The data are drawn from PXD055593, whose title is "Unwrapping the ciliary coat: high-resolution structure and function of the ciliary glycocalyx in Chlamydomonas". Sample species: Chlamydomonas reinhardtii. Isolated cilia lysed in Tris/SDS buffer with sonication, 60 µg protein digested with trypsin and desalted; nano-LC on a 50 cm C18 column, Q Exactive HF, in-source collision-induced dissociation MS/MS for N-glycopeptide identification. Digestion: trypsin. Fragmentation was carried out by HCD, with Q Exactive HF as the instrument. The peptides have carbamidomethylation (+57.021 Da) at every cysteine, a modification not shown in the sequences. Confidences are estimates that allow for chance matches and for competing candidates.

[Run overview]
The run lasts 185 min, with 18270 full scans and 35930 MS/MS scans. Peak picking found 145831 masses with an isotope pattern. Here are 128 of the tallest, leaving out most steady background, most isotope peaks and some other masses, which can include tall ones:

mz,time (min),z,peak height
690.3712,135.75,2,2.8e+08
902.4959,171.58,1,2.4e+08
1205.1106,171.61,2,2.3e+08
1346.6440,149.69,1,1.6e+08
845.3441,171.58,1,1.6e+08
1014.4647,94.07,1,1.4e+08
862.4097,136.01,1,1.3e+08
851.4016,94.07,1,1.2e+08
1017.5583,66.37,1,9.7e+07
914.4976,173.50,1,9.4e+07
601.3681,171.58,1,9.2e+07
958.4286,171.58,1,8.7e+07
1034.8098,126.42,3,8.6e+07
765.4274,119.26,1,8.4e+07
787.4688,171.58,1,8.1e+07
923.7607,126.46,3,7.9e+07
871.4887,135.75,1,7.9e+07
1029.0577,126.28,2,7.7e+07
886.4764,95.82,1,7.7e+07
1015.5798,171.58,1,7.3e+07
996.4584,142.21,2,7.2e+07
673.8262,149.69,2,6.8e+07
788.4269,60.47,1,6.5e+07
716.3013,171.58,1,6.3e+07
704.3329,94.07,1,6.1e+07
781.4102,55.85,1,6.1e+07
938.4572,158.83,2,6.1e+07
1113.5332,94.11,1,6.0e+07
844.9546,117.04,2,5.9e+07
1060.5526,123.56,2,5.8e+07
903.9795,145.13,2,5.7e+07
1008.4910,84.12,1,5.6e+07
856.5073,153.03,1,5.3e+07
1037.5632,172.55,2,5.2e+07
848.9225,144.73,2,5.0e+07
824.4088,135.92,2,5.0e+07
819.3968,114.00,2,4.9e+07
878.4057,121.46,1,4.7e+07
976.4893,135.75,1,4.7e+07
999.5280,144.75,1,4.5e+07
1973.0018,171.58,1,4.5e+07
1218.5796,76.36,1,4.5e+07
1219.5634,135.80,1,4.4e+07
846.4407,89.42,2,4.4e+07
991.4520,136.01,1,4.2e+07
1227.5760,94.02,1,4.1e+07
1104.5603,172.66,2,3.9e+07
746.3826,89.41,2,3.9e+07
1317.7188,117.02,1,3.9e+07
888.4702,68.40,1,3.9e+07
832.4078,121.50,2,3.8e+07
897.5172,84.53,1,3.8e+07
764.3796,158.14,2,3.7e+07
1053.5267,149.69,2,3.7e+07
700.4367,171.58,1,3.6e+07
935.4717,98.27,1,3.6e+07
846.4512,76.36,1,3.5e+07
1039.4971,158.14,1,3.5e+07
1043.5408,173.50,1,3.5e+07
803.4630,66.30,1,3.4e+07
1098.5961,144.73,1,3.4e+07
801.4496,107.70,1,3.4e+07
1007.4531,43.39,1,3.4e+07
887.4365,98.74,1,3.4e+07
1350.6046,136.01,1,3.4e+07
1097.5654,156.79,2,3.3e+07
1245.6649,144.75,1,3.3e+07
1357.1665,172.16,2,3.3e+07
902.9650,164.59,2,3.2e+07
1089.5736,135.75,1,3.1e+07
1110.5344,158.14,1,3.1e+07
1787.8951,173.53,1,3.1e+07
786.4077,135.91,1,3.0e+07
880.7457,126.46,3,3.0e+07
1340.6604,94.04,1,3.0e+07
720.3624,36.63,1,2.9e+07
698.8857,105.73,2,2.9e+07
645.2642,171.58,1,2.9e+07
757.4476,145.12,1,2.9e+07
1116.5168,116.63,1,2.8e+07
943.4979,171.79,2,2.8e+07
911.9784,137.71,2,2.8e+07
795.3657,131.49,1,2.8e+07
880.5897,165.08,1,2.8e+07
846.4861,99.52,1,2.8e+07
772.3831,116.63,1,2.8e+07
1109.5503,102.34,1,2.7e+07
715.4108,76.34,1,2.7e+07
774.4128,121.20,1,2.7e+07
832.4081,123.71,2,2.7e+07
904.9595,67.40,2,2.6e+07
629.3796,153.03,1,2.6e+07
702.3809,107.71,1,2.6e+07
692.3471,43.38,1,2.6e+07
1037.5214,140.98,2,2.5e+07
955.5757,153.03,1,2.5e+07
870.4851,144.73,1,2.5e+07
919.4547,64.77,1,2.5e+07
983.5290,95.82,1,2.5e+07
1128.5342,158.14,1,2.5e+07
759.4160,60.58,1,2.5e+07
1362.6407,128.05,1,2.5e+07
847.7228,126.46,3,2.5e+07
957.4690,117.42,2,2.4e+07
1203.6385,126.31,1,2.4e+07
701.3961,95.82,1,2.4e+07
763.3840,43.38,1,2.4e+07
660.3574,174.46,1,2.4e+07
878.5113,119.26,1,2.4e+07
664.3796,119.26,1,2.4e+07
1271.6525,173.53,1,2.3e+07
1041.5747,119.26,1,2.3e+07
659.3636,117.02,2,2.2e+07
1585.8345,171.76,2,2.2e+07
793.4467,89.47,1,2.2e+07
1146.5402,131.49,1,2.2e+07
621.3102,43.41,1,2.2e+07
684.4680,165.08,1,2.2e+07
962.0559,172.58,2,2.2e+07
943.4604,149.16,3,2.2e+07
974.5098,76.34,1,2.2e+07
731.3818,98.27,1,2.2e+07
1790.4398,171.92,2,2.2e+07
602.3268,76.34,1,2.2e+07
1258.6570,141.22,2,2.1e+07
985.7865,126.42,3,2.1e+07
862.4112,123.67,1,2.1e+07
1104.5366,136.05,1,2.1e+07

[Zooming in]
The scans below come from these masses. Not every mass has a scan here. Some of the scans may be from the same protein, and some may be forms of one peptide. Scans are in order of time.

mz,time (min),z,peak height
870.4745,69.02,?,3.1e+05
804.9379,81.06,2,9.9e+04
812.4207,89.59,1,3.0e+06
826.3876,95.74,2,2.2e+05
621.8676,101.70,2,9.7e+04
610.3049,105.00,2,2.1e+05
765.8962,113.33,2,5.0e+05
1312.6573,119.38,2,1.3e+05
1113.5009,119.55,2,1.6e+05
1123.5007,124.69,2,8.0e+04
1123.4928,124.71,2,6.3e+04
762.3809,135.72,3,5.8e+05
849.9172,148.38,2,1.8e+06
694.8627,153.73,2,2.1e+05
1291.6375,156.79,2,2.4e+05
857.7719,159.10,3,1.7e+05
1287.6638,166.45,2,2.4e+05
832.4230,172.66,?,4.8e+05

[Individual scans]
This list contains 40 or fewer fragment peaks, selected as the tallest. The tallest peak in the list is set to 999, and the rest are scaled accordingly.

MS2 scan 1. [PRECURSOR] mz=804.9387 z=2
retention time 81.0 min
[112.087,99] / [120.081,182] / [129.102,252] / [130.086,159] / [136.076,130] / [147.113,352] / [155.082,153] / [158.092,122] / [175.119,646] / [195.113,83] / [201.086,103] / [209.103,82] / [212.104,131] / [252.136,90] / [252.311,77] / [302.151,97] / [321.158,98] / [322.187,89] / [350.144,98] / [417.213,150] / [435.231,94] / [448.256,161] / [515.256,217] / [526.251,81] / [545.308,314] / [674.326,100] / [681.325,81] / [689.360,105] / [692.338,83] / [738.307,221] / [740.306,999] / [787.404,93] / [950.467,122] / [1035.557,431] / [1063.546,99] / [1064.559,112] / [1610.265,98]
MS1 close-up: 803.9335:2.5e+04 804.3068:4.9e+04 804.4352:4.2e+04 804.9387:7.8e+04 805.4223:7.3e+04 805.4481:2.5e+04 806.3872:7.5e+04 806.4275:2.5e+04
Identified fragments:
m/z 1035.557: a11
m/z 147.113: y1
m/z 545.308: y5
m/z 129.102: y1-18
m/z 515.256: b5
m/z 120.081: imm. F
m/z 448.256: y4
m/z 130.086: y1-17
m/z 950.467: b10
m/z 1064.559: b11 isotope
m/z 201.086: b2
m/z 1063.546: b11
m/z 112.087: imm. R-17
m/z 302.151: int(PGF)
m/z 252.136: int(PPG)
m/z 692.338: b7-17
What it could be: {"AEASRPPPGSLPPGFK as its M+1 isotope": 0.90}
Protein: Dynein axonemal heavy chain 7 (CHLRE_05g244250v5, A0A2K3DSC5)

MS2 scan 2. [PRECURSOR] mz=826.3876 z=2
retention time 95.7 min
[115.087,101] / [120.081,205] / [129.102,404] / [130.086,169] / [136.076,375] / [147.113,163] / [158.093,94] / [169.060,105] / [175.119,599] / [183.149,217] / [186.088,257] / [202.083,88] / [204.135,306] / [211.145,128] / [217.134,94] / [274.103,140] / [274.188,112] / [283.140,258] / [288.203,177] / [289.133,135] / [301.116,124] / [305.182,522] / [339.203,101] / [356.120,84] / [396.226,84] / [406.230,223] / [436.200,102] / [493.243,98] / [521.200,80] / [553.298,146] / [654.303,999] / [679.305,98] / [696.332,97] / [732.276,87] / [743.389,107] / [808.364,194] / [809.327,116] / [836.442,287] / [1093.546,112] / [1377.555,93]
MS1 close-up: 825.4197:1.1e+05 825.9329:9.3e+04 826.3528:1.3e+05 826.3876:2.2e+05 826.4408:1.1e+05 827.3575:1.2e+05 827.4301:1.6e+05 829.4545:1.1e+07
Identified fragments:
m/z 305.182: y3
m/z 129.102: y1-18
m/z 136.076: imm. Y
m/z 204.135: y2
m/z 186.088: b2
m/z 406.230: y4
m/z 130.086: y1-17
m/z 147.113: y1
m/z 301.116: b3
m/z 169.060: b2-17
m/z 158.093: a2
m/z 732.276: b6
What it could be: {"GQDMYHITWNTTGK": 0.99}
Protein: Dynein axonemal heavy chain 7 (CHLRE_05g244250v5, A0A2K3DSC5)

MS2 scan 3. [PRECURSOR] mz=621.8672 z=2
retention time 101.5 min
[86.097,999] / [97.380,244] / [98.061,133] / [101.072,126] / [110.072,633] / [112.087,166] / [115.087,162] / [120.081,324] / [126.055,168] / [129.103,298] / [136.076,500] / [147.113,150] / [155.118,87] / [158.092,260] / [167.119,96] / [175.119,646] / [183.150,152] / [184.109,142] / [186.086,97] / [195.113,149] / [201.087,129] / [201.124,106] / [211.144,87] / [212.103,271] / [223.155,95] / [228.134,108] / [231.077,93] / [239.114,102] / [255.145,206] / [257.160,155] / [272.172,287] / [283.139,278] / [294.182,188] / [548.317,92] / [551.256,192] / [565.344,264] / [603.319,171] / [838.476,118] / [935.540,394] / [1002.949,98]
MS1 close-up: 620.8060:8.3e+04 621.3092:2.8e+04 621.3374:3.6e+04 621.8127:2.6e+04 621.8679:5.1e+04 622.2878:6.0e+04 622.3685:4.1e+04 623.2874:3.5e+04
Identified fragments:
m/z 86.097: imm. L/I
m/z 175.119: y1
m/z 935.540: y9
m/z 272.172: y2
m/z 565.344: y5
m/z 158.092: y1-17
m/z 255.145: y2-17
m/z 294.182: int(PPV)
m/z 112.087: imm. R-17
m/z 195.113: b2
m/z 838.476: y8
m/z 167.119: a2
m/z 548.317: y5-17
What it could be: {"PPLPTATPPVPR": 0.99}
Protein: Dynein axonemal heavy chain 7 (CHLRE_05g244250v5, A0A2K3DSC5)

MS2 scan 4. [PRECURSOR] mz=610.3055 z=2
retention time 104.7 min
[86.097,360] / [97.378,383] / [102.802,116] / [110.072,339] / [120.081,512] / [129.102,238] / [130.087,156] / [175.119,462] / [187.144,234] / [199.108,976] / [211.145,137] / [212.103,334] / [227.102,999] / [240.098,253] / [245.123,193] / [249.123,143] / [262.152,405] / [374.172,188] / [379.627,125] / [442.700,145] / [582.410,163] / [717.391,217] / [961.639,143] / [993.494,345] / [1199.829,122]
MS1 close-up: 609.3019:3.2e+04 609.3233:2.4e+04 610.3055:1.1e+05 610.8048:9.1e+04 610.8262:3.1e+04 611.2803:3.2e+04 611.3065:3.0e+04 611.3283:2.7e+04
Identified fragments:
m/z 227.102: b2
m/z 199.108: a2
m/z 120.081: imm. F
m/z 175.119: y1
m/z 262.152: y2
m/z 993.494: y9
m/z 717.391: y7
m/z 245.123: y2-17
m/z 374.172: b3
What it could be: {"PEFEGVVAESR": 0.99}
Protein: Dynein axonemal heavy chain 7 (CHLRE_05g244250v5, A0A2K3DSC5)

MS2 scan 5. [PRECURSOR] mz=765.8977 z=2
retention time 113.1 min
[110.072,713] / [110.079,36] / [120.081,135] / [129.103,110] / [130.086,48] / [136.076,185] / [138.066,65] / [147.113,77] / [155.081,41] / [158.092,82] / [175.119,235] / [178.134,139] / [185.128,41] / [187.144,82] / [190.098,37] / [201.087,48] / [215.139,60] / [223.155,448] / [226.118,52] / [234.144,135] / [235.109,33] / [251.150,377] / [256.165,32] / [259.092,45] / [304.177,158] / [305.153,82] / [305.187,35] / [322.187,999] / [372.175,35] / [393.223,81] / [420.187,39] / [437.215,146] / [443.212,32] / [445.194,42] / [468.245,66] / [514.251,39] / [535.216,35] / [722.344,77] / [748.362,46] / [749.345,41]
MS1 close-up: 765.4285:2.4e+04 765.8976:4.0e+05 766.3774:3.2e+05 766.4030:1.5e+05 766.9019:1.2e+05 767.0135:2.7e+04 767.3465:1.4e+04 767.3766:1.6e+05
Identified fragments:
m/z 322.187: b3
m/z 110.072: imm. H
m/z 223.155: a2
m/z 251.150: b2
m/z 136.076: imm. Y
m/z 304.177: b3-18
m/z 234.144: y2
m/z 129.103: y1-18
m/z 393.223: b4
m/z 147.113: y1
m/z 468.245: y4
m/z 130.086: y1-17
m/z 201.087: int(AE)
m/z 259.092: int(EE)
m/z 185.128: int(LA)
m/z 372.175: int(IEE)
m/z 235.109: int(YA)
m/z 256.165: int(LAA)
m/z 443.212: int(AIEE)
What it could be: {"HLAAIEEVAEYASK": 0.99}
Protein: Dynein axonemal heavy chain 7 (CHLRE_05g244250v5, A0A2K3DSC5)

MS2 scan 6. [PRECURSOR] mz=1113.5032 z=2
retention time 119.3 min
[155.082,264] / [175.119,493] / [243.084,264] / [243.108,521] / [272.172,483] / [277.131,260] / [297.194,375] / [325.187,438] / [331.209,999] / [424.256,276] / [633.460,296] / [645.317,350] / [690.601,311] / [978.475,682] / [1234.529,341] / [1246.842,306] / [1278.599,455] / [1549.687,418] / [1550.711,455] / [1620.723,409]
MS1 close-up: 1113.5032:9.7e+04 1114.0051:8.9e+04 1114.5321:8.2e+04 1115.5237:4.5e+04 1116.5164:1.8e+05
Identified fragments:
m/z 331.209: y3
m/z 978.475: y8
m/z 243.108: b2
m/z 175.119: y1
m/z 1278.599: y11
m/z 1549.687: y14
m/z 1620.723: y15
What it could be: {"NQPEHAAAEGQDWFAQDVGR": 0.90}
Protein: Dynein axonemal heavy chain 7 (CHLRE_05g244250v5, A0A2K3DSC5)

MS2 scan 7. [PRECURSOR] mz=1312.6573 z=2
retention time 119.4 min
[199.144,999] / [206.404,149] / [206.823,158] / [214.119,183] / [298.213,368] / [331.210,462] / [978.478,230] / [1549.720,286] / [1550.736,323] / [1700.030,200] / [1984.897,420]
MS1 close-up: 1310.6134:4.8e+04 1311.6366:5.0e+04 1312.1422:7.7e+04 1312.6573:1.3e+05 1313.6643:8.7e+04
Identified fragments:
m/z 199.144: b2
m/z 331.210: y3
m/z 298.213: b3
m/z 1550.736: y14 isotope
m/z 1549.720: y14
m/z 978.478: y8
m/z 214.119: int(VN)
What it could be: {"VVVVNQPEHAAAEGQDWFAQDVGR as its M+2 isotope": 0.55}
Protein: Dynein axonemal heavy chain 7 (CHLRE_05g244250v5, A0A2K3DSC5), if the peptide is right

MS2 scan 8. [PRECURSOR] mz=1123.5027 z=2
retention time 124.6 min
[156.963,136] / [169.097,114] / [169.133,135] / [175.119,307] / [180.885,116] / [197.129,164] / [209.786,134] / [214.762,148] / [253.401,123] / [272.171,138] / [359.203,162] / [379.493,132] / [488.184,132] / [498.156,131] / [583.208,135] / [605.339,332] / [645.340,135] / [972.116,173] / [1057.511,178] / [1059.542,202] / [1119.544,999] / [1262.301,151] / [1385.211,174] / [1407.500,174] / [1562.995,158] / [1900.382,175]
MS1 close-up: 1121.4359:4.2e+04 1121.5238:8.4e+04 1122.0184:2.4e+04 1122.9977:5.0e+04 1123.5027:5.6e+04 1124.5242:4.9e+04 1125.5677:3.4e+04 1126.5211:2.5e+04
Identified fragments:
m/z 1119.544: y11
m/z 605.339: y5
m/z 175.119: y1
m/z 197.129: b2
m/z 359.203: y3
m/z 169.133: a2
m/z 488.184: int(PTCE)
What it could be: {"VPTCENYFDPGASSDVFPSR as its M+1 isotope": 0.85, "VPTCEN(+0.98)YFDPGASSDVFPSR": 0.05}
Protein: Dynein axonemal heavy chain 7 (CHLRE_05g244250v5, A0A2K3DSC5)

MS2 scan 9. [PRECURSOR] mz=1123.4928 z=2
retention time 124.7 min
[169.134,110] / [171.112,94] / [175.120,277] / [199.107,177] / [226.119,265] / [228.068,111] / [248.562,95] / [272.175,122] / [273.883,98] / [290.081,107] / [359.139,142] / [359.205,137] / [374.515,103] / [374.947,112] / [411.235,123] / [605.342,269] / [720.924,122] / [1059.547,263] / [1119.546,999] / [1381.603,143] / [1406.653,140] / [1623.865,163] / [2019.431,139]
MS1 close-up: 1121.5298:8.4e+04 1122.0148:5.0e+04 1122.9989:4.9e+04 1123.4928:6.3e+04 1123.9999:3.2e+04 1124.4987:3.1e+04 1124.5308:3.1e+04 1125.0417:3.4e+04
Identified fragments:
m/z 1119.546: y11
m/z 175.120: y1
m/z 605.342: y5
m/z 226.119: int(PGA)
m/z 199.107: int(PT)
m/z 359.139: int(PTC)
m/z 359.205: y3
m/z 169.134: a2
m/z 290.081: int(CE)
m/z 171.112: int(PT-28)
What it could be: {"VPTCEN(+0.98)YFDPGASSDVFPSR": 0.50, "VPTCENYFDPGASSDVFPSR as its M+1 isotope": 0.05}
Protein: Dynein axonemal heavy chain 7 (CHLRE_05g244250v5, A0A2K3DSC5), if the peptide is right

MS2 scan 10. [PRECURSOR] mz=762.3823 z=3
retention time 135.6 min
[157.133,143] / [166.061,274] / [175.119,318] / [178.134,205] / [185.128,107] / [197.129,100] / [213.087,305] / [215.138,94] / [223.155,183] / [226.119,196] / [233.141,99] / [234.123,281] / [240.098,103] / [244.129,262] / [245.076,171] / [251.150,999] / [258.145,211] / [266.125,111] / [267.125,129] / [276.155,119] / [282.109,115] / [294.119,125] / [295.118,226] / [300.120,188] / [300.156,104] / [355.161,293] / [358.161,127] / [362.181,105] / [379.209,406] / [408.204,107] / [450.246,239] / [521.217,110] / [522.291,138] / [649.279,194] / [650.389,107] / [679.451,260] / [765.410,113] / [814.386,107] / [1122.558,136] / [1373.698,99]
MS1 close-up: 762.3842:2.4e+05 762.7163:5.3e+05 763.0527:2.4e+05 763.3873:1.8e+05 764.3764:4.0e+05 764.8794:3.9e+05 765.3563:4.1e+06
Identified fragments:
m/z 251.150: b2
m/z 379.209: b3
m/z 450.246: b4
m/z 258.145: y2-18
m/z 300.120: int(PDS)
m/z 223.155: a2
m/z 522.291: y4
m/z 1122.558: y9
m/z 358.161: int(LDE)
m/z 276.155: y2
m/z 282.109: int(PDS-18)
m/z 765.410: y6
m/z 650.389: y5
m/z 362.181: b3-17
m/z 300.156: int(ALD)
m/z 233.141: b2-18
What it could be: {"LHQAPDSTEALDELDKFVEK": 0.90}
Protein: Dynein axonemal heavy chain 7 (CHLRE_05g244250v5, A0A2K3DSC5)

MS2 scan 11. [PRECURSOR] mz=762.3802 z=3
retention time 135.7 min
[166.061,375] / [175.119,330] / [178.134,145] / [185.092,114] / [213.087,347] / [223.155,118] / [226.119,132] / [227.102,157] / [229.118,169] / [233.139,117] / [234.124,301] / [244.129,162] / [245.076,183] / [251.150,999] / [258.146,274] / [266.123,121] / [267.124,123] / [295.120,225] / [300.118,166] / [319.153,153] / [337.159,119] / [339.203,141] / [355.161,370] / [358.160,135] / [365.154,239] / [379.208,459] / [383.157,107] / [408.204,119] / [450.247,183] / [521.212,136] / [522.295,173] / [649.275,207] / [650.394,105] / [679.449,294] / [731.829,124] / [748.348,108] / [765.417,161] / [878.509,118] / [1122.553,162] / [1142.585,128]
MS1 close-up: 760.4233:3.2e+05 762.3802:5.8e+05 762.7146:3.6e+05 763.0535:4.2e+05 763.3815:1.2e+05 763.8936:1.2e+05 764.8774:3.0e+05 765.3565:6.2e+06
Same precursor as scan 10 and at about the same time. Recurring here: scan 10's b2, b3, b4, y4, y5, y6 and y9.
Identified fragments:
m/z 251.150: b2
m/z 379.208: b3
m/z 258.146: y2-18
m/z 450.247: b4
m/z 522.295: y4
m/z 300.118: int(PDS)
m/z 1122.553: y9
m/z 765.417: y6
m/z 358.160: int(LDE)
m/z 878.509: y7
m/z 223.155: a2
m/z 233.139: b2-18
m/z 650.394: y5
What it could be: {"LHQAPDSTEALDELDKFVEK": 0.90}
Protein: Dynein axonemal heavy chain 7 (CHLRE_05g244250v5, A0A2K3DSC5)

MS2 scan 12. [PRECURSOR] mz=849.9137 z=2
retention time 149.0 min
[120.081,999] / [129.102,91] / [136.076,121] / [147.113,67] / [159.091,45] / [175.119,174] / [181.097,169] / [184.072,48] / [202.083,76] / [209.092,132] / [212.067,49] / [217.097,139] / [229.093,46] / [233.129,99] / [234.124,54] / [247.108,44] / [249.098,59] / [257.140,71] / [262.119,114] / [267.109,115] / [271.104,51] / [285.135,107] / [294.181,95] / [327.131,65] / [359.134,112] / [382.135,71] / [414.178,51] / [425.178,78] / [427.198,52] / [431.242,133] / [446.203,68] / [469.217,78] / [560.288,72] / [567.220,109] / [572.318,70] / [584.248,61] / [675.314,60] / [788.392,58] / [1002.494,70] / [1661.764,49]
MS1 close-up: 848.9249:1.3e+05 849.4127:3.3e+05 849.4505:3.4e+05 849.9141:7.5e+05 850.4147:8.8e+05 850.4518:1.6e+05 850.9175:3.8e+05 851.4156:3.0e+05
Identified fragments:
m/z 120.081: imm. F
m/z 181.097: a2
m/z 431.242: y3
m/z 209.092: b2
m/z 267.109: int(EH)
m/z 262.119: int(FN)
m/z 567.220: b5-17
m/z 285.135: int(HF)
m/z 294.181: y2
m/z 129.102: y1-18
m/z 560.288: y4
m/z 257.140: int(HF-28)
m/z 382.135: int(DEH)
m/z 1002.494: y8
m/z 147.113: y1
m/z 584.248: b5
m/z 675.314: y5
m/z 249.098: int(EH-18)
m/z 788.392: y6
m/z 234.124: int(FN-28)
m/z 414.178: int(EHF)
m/z 229.093: int(NN)
What it could be: {"(-17.03)-QPFNNIDVLDEHFK": 0.99}
Protein: Dynein axonemal heavy chain 7 (CHLRE_05g244250v5, A0A2K3DSC5)

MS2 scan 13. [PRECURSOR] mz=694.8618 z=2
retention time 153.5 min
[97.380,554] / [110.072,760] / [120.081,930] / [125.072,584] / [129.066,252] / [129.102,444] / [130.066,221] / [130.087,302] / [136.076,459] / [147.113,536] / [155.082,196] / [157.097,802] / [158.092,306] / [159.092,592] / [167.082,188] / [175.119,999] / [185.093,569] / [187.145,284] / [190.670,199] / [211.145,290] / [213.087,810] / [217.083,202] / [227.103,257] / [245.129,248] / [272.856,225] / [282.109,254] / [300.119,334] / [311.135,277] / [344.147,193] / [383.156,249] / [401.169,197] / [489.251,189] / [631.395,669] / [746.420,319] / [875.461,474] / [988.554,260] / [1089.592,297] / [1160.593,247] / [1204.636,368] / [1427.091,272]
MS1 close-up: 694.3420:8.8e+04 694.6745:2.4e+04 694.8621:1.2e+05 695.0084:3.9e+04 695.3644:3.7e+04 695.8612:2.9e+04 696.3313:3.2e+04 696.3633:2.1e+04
Identified fragments:
m/z 175.119: y1
m/z 157.097: a2
m/z 631.395: y5
m/z 185.093: b2
m/z 875.461: y7
m/z 1204.636: y10
m/z 300.119: b3
m/z 746.420: y6
m/z 158.092: y1-17
m/z 1089.592: y9
m/z 988.554: y8
m/z 282.109: b3-18
m/z 383.156: b4-18
m/z 401.169: b4
m/z 344.147: int(EDV)
m/z 167.082: b2-18
What it could be: {"SPDTLEDVLMLR": 0.99}
Protein: Dynein axonemal heavy chain 7 (CHLRE_05g244250v5, A0A2K3DSC5)

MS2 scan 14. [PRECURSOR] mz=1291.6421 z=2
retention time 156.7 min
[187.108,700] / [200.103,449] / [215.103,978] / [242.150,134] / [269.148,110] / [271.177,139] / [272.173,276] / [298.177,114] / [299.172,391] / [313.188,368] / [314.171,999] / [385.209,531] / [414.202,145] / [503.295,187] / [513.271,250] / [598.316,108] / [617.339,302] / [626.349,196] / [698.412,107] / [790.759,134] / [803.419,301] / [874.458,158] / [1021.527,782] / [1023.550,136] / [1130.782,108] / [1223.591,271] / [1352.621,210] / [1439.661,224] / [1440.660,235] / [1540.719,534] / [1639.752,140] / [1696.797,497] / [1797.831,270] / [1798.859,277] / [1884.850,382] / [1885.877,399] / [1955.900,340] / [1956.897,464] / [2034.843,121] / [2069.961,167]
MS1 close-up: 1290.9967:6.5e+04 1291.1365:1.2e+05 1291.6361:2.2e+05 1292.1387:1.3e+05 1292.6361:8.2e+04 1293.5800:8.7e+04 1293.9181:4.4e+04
Identified fragments:
m/z 314.171: b3
m/z 215.103: b2
m/z 1021.527: y8
m/z 187.108: a2
m/z 1540.719: y13
m/z 385.209: b4
m/z 1696.797: y15
m/z 1956.897: y18 isotope
m/z 200.103: int(AQ)
m/z 299.172: int(VAQ)
m/z 1884.850: y17
m/z 313.188: int(AQL)
m/z 1955.900: y18
m/z 617.339: y5
m/z 803.419: y6
m/z 1223.591: y10
m/z 1797.831: y16
m/z 513.271: b5
m/z 1440.660: y12 isotope
m/z 1439.661: y12
m/z 1352.621: y11
m/z 626.349: b6
m/z 503.295: y4
m/z 874.458: y7
m/z 1639.752: y14
m/z 271.177: y2-17
m/z 1023.550: b11-18
m/z 242.150: int(QL)
What it could be: {"DVVAQLASTGVTSESDFAWNSQLR as its M+1 isotope": 0.99}
Protein: Dynein axonemal heavy chain 7 (CHLRE_05g244250v5, A0A2K3DSC5)

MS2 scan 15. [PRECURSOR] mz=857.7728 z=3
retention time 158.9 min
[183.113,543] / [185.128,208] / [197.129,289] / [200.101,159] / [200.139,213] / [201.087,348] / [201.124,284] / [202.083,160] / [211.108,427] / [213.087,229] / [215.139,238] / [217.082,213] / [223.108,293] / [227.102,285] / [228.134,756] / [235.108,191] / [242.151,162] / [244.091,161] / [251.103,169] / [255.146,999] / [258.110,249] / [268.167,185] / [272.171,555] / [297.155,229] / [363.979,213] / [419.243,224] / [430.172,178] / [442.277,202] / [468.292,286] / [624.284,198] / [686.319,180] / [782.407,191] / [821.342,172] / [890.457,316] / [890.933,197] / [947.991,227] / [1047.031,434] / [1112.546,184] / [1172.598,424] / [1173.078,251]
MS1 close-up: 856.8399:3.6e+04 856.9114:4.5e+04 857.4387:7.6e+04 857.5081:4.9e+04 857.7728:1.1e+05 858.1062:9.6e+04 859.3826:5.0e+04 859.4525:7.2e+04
Identified fragments:
m/z 255.146: y2-17
m/z 228.134: b2
m/z 272.171: y2
m/z 1047.031: y18^2
m/z 211.108: b2-17
m/z 890.457: y15^2
m/z 297.155: b3-18
m/z 200.139: a2
m/z 442.277: y4
m/z 782.407: y13^2
m/z 268.167: int(GLP)
What it could be: {"LNSYAELSELYGNREEIFGLPR as its M+1 isotope": 0.90}
Protein: Dynein axonemal heavy chain 7 (CHLRE_05g244250v5, A0A2K3DSC5)

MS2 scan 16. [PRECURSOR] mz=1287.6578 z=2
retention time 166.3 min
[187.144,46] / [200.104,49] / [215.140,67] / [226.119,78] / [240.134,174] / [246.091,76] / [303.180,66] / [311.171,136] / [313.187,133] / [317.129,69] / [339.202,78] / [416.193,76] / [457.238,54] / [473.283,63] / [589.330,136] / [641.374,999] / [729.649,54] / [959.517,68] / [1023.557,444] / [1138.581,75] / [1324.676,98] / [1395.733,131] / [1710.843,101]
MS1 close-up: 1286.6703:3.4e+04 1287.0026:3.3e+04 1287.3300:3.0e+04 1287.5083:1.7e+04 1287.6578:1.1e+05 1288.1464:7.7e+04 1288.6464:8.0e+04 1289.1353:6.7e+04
Identified fragments:
m/z 641.374: y7
m/z 1023.557: y11
m/z 240.134: int(PAA)
m/z 313.187: b3
m/z 1395.733: y15
m/z 1324.676: y14
m/z 339.202: int(PAAV)
m/z 246.091: int(NM)
m/z 416.193: int(VNMA)
m/z 1138.581: y12
m/z 317.129: int(NMA)
m/z 303.180: y3
m/z 473.283: y5
What it could be: {"VVNMAMEQYLASVDPVADPAAVAGR": 0.90}
Protein: Dynein axonemal heavy chain 7 (CHLRE_05g244250v5, A0A2K3DSC5)

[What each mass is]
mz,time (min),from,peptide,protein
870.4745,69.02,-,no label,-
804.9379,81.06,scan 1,AEASRPPPGSLPPGFK as its M+1 isotope,Dynein axonemal heavy chain 7 (A0A2K3DSC5)
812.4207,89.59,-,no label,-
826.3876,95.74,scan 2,GQDMYHITWNTTGK,Dynein axonemal heavy chain 7 (A0A2K3DSC5)
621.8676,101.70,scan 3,PPLPTATPPVPR,Dynein axonemal heavy chain 7 (A0A2K3DSC5)
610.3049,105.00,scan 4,PEFEGVVAESR,Dynein axonemal heavy chain 7 (A0A2K3DSC5)
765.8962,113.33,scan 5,HLAAIEEVAEYASK,Dynein axonemal heavy chain 7 (A0A2K3DSC5)
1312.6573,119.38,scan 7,VVVVNQPEHAAAEGQDWFAQDVGR as its M+2 isotope (uncertain),"Dynein axonemal heavy chain 7 (A0A2K3DSC5), if the peptide is right"
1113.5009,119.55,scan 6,NQPEHAAAEGQDWFAQDVGR,Dynein axonemal heavy chain 7 (A0A2K3DSC5)
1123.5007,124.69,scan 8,VPTCENYFDPGASSDVFPSR as its M+1 isotope,Dynein axonemal heavy chain 7 (A0A2K3DSC5)
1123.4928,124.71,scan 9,VPTCEN(+0.98)YFDPGASSDVFPSR (uncertain),"Dynein axonemal heavy chain 7 (A0A2K3DSC5), if the peptide is right"
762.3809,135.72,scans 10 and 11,LHQAPDSTEALDELDKFVEK,Dynein axonemal heavy chain 7 (A0A2K3DSC5)
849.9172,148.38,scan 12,(-17.03)-QPFNNIDVLDEHFK,Dynein axonemal heavy chain 7 (A0A2K3DSC5)
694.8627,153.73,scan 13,SPDTLEDVLMLR,Dynein axonemal heavy chain 7 (A0A2K3DSC5)
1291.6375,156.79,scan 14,DVVAQLASTGVTSESDFAWNSQLR as its M+1 isotope,Dynein axonemal heavy chain 7 (A0A2K3DSC5)
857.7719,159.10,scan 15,LNSYAELSELYGNREEIFGLPR as its M+1 isotope,Dynein axonemal heavy chain 7 (A0A2K3DSC5)
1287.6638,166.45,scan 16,VVNMAMEQYLASVDPVADPAAVAGR,Dynein axonemal heavy chain 7 (A0A2K3DSC5)
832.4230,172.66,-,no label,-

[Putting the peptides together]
- Scans 1, 2, 3, 4, 5, 6, 8, 10, 11, 12, 13, 14, 15 and 16: 13 peptides of Dynein axonemal heavy chain 7 (CHLRE_05g244250v5, A0A2K3DSC5). These scans cover residues 58-73, 122-133, 135-154, 282-295, 341-354, 442-461, 733-757, 881-900, 906-916, 1013-1034, 1166-1179, 1528-1551 and 1799-1810 of its 4309 residues. Scans 7 and 9 may belong here too.